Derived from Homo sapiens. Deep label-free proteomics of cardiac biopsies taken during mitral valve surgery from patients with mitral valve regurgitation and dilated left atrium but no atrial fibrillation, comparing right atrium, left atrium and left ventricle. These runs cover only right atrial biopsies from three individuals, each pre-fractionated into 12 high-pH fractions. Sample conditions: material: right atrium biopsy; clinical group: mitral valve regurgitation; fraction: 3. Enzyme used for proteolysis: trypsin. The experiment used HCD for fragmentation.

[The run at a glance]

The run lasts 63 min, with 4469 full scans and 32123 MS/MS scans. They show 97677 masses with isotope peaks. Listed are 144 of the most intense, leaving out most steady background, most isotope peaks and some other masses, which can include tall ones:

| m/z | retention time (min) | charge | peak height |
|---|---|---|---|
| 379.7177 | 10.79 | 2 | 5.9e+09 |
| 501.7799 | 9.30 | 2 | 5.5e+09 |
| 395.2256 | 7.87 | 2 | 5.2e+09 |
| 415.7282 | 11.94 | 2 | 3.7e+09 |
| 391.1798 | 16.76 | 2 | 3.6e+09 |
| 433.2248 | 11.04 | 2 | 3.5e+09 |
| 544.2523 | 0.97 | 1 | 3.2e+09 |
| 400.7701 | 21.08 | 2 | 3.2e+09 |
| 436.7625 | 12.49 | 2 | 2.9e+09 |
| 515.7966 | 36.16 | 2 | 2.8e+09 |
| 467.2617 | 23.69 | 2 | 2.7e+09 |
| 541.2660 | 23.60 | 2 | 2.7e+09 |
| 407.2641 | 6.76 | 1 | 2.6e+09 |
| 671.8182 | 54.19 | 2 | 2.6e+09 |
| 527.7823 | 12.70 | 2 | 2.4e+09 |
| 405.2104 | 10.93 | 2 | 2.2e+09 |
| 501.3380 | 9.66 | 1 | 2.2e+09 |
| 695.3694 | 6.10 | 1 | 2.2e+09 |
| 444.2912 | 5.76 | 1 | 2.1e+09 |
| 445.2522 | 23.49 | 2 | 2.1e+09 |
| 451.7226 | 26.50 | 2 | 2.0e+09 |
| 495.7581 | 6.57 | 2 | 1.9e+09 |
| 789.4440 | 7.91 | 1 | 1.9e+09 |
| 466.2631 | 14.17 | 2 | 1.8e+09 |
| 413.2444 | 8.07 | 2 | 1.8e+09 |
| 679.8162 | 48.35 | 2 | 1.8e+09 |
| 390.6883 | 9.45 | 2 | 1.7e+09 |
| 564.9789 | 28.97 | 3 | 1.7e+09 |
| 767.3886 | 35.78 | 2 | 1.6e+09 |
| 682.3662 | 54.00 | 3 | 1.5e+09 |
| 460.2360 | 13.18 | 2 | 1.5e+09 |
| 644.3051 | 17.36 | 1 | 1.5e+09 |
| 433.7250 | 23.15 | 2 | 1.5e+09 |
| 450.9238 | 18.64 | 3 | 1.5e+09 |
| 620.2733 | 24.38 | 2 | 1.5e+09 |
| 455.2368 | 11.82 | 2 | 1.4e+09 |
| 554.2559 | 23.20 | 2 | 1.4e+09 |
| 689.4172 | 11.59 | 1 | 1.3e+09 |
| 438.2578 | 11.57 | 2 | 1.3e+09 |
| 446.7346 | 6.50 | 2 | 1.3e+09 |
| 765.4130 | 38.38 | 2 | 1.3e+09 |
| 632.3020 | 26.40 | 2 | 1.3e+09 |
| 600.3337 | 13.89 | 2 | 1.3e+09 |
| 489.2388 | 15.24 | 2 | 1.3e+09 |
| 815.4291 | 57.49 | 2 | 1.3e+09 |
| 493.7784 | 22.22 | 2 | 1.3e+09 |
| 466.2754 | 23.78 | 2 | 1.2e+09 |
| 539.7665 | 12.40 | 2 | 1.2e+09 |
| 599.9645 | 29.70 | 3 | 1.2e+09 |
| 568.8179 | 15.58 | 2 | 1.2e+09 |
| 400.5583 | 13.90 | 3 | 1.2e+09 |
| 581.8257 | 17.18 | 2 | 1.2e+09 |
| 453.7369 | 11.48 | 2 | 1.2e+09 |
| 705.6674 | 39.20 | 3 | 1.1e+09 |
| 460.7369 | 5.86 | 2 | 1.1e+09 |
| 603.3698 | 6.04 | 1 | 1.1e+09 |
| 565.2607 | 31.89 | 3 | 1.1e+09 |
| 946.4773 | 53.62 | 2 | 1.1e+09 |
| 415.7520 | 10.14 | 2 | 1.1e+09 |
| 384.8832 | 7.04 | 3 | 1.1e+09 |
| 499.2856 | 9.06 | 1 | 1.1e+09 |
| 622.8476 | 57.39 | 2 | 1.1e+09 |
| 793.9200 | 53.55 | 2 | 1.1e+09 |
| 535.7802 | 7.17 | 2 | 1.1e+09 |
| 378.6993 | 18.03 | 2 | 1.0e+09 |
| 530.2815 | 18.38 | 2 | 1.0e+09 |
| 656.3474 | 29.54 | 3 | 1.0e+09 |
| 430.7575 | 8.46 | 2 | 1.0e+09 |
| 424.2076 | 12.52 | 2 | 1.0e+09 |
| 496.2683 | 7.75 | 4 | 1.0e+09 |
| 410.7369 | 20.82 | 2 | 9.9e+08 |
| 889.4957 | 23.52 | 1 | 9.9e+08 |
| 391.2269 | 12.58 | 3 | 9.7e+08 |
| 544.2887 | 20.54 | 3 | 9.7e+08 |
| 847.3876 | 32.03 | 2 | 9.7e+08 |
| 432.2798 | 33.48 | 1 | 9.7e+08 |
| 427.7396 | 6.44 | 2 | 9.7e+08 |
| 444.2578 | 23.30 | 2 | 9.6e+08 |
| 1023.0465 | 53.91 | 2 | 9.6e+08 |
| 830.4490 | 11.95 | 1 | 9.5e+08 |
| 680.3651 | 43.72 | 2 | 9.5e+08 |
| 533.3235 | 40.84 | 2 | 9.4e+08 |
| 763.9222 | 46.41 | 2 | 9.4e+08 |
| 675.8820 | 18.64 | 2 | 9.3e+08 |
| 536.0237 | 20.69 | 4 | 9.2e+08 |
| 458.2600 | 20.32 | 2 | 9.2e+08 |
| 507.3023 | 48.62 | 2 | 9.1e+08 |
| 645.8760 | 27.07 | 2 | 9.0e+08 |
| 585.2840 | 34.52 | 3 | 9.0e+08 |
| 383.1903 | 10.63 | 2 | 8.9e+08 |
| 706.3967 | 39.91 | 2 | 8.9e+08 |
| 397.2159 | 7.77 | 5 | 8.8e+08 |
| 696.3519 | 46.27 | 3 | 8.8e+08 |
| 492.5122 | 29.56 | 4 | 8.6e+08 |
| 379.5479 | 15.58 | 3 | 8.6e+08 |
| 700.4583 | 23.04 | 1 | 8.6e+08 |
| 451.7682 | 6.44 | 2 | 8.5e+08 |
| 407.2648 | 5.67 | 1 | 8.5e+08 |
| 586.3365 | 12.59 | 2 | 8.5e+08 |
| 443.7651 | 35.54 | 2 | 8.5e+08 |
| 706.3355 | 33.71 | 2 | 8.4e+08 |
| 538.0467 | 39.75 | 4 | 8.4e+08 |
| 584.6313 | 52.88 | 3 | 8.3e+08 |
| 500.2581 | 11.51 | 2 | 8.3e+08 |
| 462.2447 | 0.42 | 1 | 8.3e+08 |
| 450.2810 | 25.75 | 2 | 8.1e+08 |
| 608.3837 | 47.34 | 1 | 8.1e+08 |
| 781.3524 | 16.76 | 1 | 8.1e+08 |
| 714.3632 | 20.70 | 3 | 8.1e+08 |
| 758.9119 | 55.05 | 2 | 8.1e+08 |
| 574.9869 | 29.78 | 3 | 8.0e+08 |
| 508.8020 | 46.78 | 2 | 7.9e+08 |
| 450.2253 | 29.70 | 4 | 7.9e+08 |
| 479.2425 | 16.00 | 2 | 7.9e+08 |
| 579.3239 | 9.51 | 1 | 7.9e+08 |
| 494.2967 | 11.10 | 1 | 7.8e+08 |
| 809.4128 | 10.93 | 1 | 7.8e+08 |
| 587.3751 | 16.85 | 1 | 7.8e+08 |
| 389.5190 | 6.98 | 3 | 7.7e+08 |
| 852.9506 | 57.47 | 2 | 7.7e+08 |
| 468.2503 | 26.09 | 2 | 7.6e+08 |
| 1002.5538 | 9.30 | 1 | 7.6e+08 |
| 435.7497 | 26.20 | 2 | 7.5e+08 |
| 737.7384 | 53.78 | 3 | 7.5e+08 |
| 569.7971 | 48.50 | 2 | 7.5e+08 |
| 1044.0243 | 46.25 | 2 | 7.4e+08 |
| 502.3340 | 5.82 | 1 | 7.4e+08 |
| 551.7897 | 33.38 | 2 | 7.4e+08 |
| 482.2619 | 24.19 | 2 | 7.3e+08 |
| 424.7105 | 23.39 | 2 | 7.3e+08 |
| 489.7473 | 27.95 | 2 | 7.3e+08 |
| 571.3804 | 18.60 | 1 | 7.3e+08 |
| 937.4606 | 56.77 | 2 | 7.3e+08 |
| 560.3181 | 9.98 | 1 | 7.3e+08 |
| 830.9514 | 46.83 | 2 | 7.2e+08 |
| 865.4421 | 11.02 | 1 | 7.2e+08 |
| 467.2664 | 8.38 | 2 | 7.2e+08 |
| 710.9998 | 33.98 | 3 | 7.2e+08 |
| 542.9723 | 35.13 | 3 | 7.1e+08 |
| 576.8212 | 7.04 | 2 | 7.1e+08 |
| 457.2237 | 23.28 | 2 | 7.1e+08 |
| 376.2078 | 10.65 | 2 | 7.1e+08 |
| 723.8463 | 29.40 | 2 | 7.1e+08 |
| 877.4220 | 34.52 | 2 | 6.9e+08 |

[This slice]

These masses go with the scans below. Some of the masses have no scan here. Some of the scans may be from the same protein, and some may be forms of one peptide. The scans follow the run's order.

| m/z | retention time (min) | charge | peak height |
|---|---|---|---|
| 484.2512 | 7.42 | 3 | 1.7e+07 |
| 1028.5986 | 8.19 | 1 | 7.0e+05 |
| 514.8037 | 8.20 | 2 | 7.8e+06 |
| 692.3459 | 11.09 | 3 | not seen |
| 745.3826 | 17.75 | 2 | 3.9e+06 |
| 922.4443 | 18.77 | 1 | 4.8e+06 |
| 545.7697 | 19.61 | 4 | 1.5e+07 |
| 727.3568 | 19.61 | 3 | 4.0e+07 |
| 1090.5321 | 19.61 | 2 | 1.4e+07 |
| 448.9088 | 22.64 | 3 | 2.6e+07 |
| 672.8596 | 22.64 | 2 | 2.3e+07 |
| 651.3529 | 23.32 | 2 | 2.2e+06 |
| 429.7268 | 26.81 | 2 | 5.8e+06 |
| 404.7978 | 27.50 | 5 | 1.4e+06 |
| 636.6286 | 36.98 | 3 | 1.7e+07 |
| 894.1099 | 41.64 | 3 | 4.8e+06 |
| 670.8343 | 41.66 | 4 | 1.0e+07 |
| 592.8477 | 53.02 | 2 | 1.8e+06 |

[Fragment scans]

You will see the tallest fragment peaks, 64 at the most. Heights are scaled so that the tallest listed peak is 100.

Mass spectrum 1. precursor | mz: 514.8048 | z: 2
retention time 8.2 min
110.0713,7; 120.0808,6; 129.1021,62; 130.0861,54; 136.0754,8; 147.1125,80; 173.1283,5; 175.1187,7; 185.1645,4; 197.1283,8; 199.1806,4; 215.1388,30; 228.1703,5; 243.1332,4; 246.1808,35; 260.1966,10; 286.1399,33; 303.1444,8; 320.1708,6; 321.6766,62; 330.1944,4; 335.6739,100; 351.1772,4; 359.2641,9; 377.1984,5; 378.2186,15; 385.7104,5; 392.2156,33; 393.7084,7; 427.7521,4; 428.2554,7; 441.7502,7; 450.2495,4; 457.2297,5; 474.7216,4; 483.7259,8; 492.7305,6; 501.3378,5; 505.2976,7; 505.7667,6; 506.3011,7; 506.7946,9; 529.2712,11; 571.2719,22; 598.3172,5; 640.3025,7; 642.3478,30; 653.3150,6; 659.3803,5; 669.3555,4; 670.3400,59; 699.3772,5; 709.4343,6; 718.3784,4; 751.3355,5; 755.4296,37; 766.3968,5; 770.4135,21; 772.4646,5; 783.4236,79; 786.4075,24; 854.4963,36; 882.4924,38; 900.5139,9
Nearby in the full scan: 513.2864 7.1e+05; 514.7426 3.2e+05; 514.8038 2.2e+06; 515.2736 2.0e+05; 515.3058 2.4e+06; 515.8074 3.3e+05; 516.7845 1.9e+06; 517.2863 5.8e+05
Candidate: YRHNVLVK (99%)
Marked peaks:
110.0713	imm. H
129.1021	y1-H2O
130.0861	y1-NH3
136.0754	imm. Y
147.1125	y1
228.1703	y2-H2O
246.1808	y2
286.1399	b4++
303.1444	b2-NH3
320.1708	b2
335.6739	b5++
351.1772	int(HNV)
359.2641	y3
392.2156	b6++
441.7502	b7++
457.2297	b3
571.2719	b4
642.3478	a5
653.3150	b5-NH3
670.3400	b5
709.4343	y6
755.4296	a6
766.3968	b6-NH3
783.4236	b6
854.4963	a7
882.4924	b7

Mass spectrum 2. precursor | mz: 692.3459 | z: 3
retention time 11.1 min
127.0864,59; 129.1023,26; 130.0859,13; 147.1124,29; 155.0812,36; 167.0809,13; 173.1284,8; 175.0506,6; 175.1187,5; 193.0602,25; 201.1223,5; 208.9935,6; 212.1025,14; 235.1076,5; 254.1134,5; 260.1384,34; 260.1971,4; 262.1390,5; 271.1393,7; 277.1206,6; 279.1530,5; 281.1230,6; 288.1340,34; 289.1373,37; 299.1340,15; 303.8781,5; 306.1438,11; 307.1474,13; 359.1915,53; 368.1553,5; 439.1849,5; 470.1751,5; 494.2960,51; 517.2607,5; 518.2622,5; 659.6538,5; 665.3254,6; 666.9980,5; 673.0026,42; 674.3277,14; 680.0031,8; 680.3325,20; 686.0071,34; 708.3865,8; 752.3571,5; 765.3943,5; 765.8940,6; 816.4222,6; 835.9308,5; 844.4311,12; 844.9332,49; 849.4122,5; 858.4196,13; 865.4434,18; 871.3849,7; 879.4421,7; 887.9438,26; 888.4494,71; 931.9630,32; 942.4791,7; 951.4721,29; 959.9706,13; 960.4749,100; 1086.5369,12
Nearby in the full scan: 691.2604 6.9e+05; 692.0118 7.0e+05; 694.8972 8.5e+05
Candidate: GPGSSGTDSTRKPASAVGTPDK isolated at M+2 (90%)
Marked peaks:
127.0864	a2
129.1023	y1-H2O
130.0859	y1-NH3
147.1124	y1
155.0812	b2
212.1025	b3
262.1390	y2
271.1393	a4
281.1230	b4-H2O
299.1340	b4
359.1915	y3
368.1553	b5-H2O
517.2607	y5
518.2622	y5 isotope
686.0071	parent-NH3+++
765.3943	y15++
765.8940	y15++ isotope
844.4311	y17++
844.9332	y17++ isotope
849.4122	b19-NH3++
879.4421	y18-NH3++
887.9438	y18++
888.4494	y18++ isotope
942.4791	y10
959.9706	y20++
960.4749	y20++ isotope

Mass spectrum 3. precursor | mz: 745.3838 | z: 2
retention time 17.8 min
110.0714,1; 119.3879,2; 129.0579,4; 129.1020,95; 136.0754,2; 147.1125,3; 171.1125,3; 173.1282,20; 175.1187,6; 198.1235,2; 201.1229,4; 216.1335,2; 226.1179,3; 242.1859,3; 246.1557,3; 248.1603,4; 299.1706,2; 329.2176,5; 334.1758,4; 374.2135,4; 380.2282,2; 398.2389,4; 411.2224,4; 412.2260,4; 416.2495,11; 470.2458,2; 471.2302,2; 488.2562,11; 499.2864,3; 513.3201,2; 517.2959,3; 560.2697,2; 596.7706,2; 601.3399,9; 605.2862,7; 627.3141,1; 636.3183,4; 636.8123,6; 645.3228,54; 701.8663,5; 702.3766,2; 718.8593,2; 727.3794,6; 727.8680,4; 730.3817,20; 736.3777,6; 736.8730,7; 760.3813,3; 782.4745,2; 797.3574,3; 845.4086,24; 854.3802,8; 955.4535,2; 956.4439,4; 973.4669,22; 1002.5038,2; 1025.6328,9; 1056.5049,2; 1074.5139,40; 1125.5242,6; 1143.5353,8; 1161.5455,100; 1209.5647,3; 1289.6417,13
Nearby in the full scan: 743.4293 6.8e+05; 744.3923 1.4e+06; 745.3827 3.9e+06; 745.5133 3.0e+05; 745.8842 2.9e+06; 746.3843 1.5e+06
Candidate: SLKSTQDEINQAR (99%)
Marked peaks:
173.1282	a2
175.1187	y1
198.1235	int(KS-H2O)
201.1229	b2
216.1335	int(KS)
242.1859	int(LK)
246.1557	y2
329.2176	b3
374.2135	y3
398.2389	b4-H2O
416.2495	b4
470.2458	y4-H2O
471.2302	y4-NH3
488.2562	y4
499.2864	b5-H2O
517.2959	b5
601.3399	y5
636.3183	y11-H2O++
636.8123	y11-NH3++
645.3228	y11++
701.8663	y12++
730.3817	y6
736.3777	parent-H2O++
736.8730	parent-NH3++
760.3813	b7
845.4086	y7
955.4535	y8-H2O
956.4439	y8-NH3
973.4669	y8
1002.5038	b9
1056.5049	y9-H2O
1074.5139	y9
1143.5353	y10-H2O
1161.5455	y10
1289.6417	y11

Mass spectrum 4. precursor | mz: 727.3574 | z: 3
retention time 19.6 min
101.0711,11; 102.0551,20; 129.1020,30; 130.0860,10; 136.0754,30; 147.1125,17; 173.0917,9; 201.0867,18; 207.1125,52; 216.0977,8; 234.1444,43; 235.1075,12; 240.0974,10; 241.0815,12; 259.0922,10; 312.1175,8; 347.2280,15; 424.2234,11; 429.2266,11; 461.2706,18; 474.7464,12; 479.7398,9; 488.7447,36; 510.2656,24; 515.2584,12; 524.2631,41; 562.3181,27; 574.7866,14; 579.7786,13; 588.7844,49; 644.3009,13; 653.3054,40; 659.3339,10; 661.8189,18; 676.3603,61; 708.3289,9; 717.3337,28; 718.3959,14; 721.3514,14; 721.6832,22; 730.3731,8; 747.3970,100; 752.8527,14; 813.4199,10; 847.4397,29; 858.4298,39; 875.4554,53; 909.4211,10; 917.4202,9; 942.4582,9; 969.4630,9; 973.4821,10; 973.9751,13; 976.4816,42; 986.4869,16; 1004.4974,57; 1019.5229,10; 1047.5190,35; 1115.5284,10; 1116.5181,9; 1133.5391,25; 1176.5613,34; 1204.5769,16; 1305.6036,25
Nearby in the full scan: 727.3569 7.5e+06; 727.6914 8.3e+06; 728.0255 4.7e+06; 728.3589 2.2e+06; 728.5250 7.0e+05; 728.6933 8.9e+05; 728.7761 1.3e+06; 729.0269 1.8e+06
Candidate: AYKRQAEEAEEQANTNLSK (99%)
Marked peaks:
101.0711	imm. Q
102.0551	imm. E
129.1020	y1-H2O
130.0860	y1-NH3
136.0754	imm. Y
147.1125	y1
173.0917	int(AE-CO)
201.0867	int(AE)
207.1125	a2
216.0977	int(NT)
234.1444	y2
235.1075	b2
241.0815	int(EE-H2O)
259.0922	int(EE)
347.2280	y3
424.2234	b7++
429.2266	y8-H2O++
461.2706	y4
479.7398	b8-H2O++
488.7447	b8++
515.2584	b9-H2O++
524.2631	b9++
562.3181	y5
579.7786	b10-H2O++
588.7844	b10++
644.3009	b11-H2O++
653.3054	b11++
659.3339	y6-NH3
676.3603	y6
708.3289	b12-H2O++
717.3337	b12++
718.3959	b6
721.3514	parent-H2O+++
721.6832	parent-NH3+++
730.3731	y7-NH3
747.3970	y7
752.8527	b13++
847.4397	b7
858.4298	y8-NH3
875.4554	y8
917.4202	b16++
973.4821	y17++
973.9751	y17++ isotope
976.4816	b8
986.4869	y9-H2O
1004.4974	y9
1019.5229	a9
1047.5190	b9
1115.5284	y10-H2O
1116.5181	y10-NH3
1133.5391	y10
1176.5613	b10
1204.5769	y11
1305.6036	b11

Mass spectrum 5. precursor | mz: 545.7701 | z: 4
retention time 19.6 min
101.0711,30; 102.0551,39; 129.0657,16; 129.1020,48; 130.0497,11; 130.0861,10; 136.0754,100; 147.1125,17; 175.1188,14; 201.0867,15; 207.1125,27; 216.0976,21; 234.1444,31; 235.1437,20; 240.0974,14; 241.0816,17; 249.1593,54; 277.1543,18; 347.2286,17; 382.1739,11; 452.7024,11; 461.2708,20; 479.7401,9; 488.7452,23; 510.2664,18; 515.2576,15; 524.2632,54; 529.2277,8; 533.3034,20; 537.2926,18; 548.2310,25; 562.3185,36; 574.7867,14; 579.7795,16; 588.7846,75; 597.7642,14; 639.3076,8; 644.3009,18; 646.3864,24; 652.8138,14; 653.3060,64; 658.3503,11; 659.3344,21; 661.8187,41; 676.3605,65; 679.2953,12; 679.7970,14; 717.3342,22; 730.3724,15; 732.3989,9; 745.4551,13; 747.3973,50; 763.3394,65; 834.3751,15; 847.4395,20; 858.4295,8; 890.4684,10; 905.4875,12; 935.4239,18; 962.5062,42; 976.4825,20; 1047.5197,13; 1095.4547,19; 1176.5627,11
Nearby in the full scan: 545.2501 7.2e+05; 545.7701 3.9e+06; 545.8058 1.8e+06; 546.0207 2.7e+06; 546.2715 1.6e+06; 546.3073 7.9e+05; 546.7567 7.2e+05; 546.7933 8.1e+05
Same neutral mass as scan 4, at another charge and at about the same time. The peaks in common include that scan's b12++, y1, y2, y3, y4, y5, y6 and y7.
Candidate: AYKRQAEEAEEQANTNLSK (99%)
Marked peaks:
101.0711	imm. Q
102.0551	imm. E
129.1020	y1-H2O
130.0861	y1-NH3
136.0754	imm. Y
147.1125	y1
201.0867	int(AE)
207.1125	a2
216.0976	int(NT)
234.1444	y2
347.2286	y3
461.2708	y4
479.7401	b8-H2O++
488.7452	b8++
515.2576	b9-H2O++
524.2632	b9++
562.3185	y5
579.7795	b10-H2O++
588.7846	b10++
644.3009	b11-H2O++
653.3060	b11++
658.3503	y6-H2O
659.3344	y6-NH3
676.3605	y6
717.3342	b12++
730.3724	y7-NH3
747.3973	y7
847.4395	b7
858.4295	y8-NH3
976.4825	b8
1047.5197	b9
1176.5627	b10

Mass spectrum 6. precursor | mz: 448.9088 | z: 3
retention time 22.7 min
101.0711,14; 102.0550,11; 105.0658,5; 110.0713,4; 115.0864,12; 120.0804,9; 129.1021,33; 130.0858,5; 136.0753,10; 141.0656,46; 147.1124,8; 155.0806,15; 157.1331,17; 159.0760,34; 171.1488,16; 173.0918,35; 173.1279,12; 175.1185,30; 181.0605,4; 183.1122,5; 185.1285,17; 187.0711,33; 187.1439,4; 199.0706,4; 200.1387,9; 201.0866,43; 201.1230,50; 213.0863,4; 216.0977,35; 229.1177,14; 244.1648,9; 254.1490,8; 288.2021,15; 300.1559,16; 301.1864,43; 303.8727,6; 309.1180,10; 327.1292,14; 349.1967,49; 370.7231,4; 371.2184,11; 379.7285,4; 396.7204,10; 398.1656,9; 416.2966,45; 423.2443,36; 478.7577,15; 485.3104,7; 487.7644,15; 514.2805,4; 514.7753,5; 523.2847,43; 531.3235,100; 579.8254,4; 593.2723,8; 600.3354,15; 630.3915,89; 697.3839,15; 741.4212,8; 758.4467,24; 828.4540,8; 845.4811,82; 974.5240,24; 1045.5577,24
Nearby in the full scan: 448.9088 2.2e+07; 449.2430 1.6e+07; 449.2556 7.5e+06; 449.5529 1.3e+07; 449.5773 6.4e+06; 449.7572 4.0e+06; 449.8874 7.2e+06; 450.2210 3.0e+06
Candidate: ADIAESQVN[Deamidated]KLR (99%)
Marked peaks:
101.0711	imm. Q
102.0550	imm. E
157.1331	int(IA-CO)
159.0760	a2
173.0918	int(AE-CO)
175.1185	y1
185.1285	int(IA)
187.0711	b2
200.1387	y3-NH3++
201.0866	int(AE)
201.1230	int(DI-CO)
216.0977	int(SQ)
229.1177	int(DI)
288.2021	y2
300.1559	b3
371.2184	y6-NH3++
379.7285	y6++
416.2966	y3
423.2443	y7++
478.7577	y8-H2O++
487.7644	y8++
514.2805	y9-H2O++
514.7753	y9-NH3++
523.2847	y9++
531.3235	y4
579.8254	y10++
630.3915	y5
741.4212	y6-NH3
758.4467	y6
828.4540	y7-NH3
845.4811	y7
974.5240	y8
1045.5577	y9

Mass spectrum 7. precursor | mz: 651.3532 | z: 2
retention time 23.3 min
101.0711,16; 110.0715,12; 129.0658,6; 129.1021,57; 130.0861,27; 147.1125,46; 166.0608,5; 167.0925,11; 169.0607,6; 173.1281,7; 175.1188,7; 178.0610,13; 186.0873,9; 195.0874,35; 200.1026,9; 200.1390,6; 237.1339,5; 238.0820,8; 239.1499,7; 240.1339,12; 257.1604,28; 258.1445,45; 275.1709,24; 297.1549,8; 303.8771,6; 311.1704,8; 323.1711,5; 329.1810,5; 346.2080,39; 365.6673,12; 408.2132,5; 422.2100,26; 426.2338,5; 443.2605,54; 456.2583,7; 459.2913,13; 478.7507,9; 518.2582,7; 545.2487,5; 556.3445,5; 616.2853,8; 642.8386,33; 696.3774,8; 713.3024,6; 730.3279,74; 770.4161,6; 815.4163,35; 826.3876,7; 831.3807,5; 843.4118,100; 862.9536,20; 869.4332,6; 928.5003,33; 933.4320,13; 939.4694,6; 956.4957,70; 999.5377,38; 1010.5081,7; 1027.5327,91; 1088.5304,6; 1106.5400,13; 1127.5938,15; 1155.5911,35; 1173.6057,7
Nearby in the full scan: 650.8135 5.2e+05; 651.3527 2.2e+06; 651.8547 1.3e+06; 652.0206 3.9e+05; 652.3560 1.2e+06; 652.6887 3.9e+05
Candidate: RQEMANILAQK (99%)
Marked peaks:
101.0711	imm. Q
129.1021	y1-H2O
130.0861	y1-NH3
147.1125	y1
186.0873	int(AN)
200.1026	int(AQ)
257.1604	y2-H2O
258.1445	y2-NH3
275.1709	y2
329.1810	y3-NH3
346.2080	y3
365.6673	b6++
422.2100	b7++
459.2913	y4
478.7507	b8++
545.2487	b4
616.2853	b5
642.8386	parent-NH3++
713.3024	b6-NH3
730.3279	b6
815.4163	a7
826.3876	b7-NH3
843.4118	b7
928.5003	a8
939.4694	b8-NH3
956.4957	b8
999.5377	a9
1010.5081	b9-NH3
1027.5327	b9
1127.5938	y10-H2O
1155.5911	b10

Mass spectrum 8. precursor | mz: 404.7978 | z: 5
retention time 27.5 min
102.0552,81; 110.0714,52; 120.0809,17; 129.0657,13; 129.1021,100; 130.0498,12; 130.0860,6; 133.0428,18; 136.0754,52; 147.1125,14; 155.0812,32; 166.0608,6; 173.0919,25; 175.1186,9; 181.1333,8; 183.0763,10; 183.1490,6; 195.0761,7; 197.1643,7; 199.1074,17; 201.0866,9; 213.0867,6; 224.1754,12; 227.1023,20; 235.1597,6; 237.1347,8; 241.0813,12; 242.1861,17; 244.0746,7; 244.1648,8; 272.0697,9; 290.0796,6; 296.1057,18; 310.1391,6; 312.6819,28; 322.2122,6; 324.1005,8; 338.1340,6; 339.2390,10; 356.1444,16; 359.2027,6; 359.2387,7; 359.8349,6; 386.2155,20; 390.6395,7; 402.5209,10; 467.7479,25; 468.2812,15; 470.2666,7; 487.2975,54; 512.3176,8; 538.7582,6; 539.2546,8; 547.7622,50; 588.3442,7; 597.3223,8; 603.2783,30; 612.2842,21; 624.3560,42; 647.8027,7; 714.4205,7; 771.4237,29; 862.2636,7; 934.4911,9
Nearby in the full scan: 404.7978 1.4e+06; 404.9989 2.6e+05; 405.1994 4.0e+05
Candidate: KLPEEEAEC[Carbamidomethyl]YFHSRPK (99%)
Marked peaks:
102.0552	imm. E
110.0714	imm. H
120.0809	imm. F
129.1021	y1-H2O
130.0860	y1-NH3
133.0428	imm. C(cam)
136.0754	imm. Y
147.1125	y1
173.0919	int(EA-CO)
183.0763	int(EA-H2O)
199.1074	int(PE-CO)
201.0866	int(EA)
224.1754	b2-H2O
227.1023	int(PE)
242.1861	b2
244.1648	y2
272.0697	int(EC[Carbamidomethyl]-H2O)
290.0796	int(EC[Carbamidomethyl])
296.1057	int(C[Carbamidomethyl]Y-CO)
312.6819	y5++
322.2122	b3-NH3
324.1005	int(C[Carbamidomethyl]Y)
338.1340	int(PEE-H2O)
339.2390	b3
356.1444	int(PEE)
386.2155	y6++
467.7479	y7++
468.2812	b4
470.2666	y4-NH3
487.2975	y4
538.7582	y8-H2O++
539.2546	y8-NH3++
547.7622	y8++
597.3223	b5
603.2783	y9-H2O++
612.2842	y9++
624.3560	y5
647.8027	y10++
771.4237	y6
934.4911	y7

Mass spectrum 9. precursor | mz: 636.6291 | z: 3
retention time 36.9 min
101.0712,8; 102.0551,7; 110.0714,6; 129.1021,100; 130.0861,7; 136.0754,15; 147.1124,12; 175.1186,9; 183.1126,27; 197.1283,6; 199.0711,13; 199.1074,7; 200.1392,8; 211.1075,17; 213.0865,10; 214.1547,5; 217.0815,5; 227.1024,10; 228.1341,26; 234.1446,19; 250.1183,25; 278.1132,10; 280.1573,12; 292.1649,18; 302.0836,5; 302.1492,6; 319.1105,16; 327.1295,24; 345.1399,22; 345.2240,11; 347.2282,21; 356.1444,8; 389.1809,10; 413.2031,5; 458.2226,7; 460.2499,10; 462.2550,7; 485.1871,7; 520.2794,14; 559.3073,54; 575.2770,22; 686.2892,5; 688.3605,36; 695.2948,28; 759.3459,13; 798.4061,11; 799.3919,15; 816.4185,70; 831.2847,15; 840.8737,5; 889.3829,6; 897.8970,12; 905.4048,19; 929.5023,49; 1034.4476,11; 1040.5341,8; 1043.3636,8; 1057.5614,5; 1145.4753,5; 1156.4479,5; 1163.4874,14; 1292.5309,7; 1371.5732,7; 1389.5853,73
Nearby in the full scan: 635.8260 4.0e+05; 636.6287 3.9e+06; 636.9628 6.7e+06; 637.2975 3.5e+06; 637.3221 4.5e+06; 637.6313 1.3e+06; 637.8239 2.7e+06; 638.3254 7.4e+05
Candidate: unidentified

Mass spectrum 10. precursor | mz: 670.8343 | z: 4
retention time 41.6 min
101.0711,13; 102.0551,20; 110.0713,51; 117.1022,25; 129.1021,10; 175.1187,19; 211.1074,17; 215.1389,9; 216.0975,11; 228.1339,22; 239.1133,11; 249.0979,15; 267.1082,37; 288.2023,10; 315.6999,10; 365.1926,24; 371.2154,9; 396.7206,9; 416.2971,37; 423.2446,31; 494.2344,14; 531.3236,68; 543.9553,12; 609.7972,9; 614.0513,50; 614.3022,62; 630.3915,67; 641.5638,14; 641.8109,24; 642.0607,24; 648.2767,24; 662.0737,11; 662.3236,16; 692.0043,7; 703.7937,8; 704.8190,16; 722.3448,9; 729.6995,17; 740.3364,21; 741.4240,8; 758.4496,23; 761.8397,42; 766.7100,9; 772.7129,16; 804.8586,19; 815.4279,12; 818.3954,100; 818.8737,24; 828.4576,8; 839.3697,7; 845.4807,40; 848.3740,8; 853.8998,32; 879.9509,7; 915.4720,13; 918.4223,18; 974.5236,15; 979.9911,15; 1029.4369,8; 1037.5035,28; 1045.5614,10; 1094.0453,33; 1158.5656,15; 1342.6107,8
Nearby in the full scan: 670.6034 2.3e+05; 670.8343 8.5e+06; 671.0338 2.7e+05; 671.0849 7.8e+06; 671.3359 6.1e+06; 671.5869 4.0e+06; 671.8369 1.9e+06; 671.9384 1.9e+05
Compared with scan 6, this peptide measures about 1335.60 Da heavier. Recurring here: scan 6's y3, y4, y5, y6, y7, y7++, y8 and y9.
Candidate: VQHELDEAEERADIAESQVN[Deamidated]KLR (99%)
Marked peaks:
101.0711	imm. Q
102.0551	imm. E
110.0713	imm. H
175.1187	y1
211.1074	b2-NH3
216.0975	int(SQ)
228.1339	b2
239.1133	int(HE-CO)
249.0979	int(HE-H2O)
267.1082	int(HE)
288.2023	y2
315.6999	y5++
365.1926	b3
371.2154	y6-NH3++
416.2971	y3
423.2446	y7++
494.2344	b4
531.3236	y4
543.9553	y14+++
614.0513	y21++++
614.3022	y21++++ isotope
630.3915	y5
692.0043	y18+++
722.3448	b6
729.6995	y19+++
741.4240	y6-NH3
758.4496	y6
761.8397	b13++
772.7129	y20+++
815.4279	y14++
828.4576	y7-NH3
845.4807	y7
853.8998	b15++
879.9509	y15++
915.4720	y16++
918.4223	b16++
974.5236	y8
979.9911	y17++
1037.5035	y18++
1045.5614	y9
1094.0453	y19++
1158.5656	y20++

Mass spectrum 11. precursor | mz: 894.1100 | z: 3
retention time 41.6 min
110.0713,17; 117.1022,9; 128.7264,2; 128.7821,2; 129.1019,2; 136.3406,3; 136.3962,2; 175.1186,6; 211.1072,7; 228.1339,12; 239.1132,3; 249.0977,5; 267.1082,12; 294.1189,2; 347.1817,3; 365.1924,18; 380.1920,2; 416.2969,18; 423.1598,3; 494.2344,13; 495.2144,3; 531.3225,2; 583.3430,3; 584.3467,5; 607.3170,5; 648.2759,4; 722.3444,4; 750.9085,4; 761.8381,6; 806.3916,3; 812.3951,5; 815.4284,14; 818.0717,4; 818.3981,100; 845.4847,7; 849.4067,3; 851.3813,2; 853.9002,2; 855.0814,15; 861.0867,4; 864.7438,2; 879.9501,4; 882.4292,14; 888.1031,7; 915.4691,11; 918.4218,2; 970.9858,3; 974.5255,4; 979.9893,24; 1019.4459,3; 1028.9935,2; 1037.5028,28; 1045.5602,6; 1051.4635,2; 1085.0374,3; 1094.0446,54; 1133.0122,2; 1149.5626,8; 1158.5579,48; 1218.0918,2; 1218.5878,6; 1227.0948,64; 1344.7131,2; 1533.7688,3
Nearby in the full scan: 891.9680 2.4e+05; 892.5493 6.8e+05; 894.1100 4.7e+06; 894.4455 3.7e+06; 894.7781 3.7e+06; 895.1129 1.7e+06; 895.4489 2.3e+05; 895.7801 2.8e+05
The same neutral mass as scan 10, in a different charge state and at about the same time. Shared peaks include that scan's y9, y14++, y15++, y16++, y17++, y18++, y19++ and y20++.
Candidate: VQHELDEAEERADIAESQVN[Deamidated]KLR (98%)
Marked peaks:
110.0713	imm. H
175.1186	y1
211.1072	b2-NH3
228.1339	b2
239.1132	int(HE-CO)
249.0977	int(HE-H2O)
267.1082	int(HE)
347.1817	b3-H2O
365.1924	b3
380.1920	int(HEL)
416.2969	y3
494.2344	b4
495.2144	int(HELD)
531.3225	y4
607.3170	b5
722.3444	b6
750.9085	y13++
761.8381	b13++
815.4284	y14++
818.3981	y21+++
845.4847	y7
851.3813	b7
853.9002	b15++
861.0867	y22+++
879.9501	y15++
888.1031	parent-H2O+++
915.4691	y16++
918.4218	b16++
970.9858	y17-H2O++
974.5255	y8
979.9893	y17++
1028.9935	y18-NH3++
1037.5028	y18++
1045.5602	y9
1051.4635	b9
1085.0374	y19-H2O++
1094.0446	y19++
1133.0122	b20++
1149.5626	y20-H2O++
1158.5579	y20++
1218.0918	y21-H2O++
1218.5878	y21-NH3++
1227.0948	y21++
1344.7131	y12

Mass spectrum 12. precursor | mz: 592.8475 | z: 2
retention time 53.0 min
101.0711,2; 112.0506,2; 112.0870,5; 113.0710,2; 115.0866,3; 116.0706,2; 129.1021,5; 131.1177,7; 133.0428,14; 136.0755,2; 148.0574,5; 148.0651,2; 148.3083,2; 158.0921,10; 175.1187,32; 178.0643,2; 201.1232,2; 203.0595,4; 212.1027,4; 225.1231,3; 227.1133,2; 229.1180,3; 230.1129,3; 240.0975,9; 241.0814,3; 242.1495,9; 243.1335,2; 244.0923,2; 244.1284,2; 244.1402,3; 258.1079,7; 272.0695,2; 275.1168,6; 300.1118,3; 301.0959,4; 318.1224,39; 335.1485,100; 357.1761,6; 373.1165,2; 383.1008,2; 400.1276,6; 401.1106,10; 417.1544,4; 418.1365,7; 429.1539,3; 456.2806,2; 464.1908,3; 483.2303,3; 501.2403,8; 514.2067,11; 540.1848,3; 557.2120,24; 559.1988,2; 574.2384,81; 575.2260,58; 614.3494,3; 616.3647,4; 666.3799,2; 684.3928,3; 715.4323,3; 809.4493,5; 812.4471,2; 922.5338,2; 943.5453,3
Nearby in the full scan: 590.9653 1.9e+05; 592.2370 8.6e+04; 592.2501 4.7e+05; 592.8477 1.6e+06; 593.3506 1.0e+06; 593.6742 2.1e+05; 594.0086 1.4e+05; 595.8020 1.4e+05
Candidate: LQDLVDKLQL (70%)
Marked peaks:
101.0711	imm. Q
225.1231	b2-NH3
242.1495	b2
243.1335	y2-NH3
357.1761	b3
616.3647	y5
715.4323	y6
812.4471	b7
943.5453	y8

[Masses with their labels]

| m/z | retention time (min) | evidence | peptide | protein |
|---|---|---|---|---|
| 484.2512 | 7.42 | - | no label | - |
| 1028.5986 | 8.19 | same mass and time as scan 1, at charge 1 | YRHNVLVK | JPH2 |
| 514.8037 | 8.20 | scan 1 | YRHNVLVK | JPH2 |
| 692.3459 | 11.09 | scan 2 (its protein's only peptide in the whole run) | GPGSSGTDSTRKPASAVGTPDK isolated at M+2 | ALPK3 (rests on one peptide) |
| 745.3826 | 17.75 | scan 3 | SLKSTQDEINQAR | EPS15L1 |
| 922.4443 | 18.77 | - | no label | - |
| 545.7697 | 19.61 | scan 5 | AYKRQAEEAEEQANTNLSK | MYH6 (or a close relative) |
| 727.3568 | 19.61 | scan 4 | AYKRQAEEAEEQANTNLSK | MYH6 (or a close relative) |
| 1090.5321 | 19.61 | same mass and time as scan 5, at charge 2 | AYKRQAEEAEEQANTNLSK | MYH6 (or a close relative) |
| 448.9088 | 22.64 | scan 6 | ADIAESQVN[Deamidated]KLR | MYH6 (or a close relative) |
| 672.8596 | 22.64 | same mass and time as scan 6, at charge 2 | ADIAESQVN[Deamidated]KLR | MYH6 (or a close relative) |
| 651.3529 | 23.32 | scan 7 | RQEMANILAQK | ELMO1 |
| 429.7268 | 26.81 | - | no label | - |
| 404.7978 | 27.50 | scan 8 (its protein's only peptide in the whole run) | KLPEEEAEC[Carbamidomethyl]YFHSRPK | PNPO (rests on one peptide) |
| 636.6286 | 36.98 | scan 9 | no label | - |
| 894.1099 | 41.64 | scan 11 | VQHELDEAEERADIAESQVN[Deamidated]KLR | MYH6 (or a close relative) |
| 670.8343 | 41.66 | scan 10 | VQHELDEAEERADIAESQVN[Deamidated]KLR | MYH6 (or a close relative) |
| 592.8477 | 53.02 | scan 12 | LQDLVDKLQL (uncertain) | MYH6 (or a close relative), if the peptide is right |

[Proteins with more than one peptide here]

- Scans 4, 5, 6, 10 and 11: 3 peptides of Myosin-6 (MYH6, P13533). These scans cover residues 1879-1897 and 1901-1923 of its 1939 residues. Each could also come from a close relative. Scan 12 may belong here too.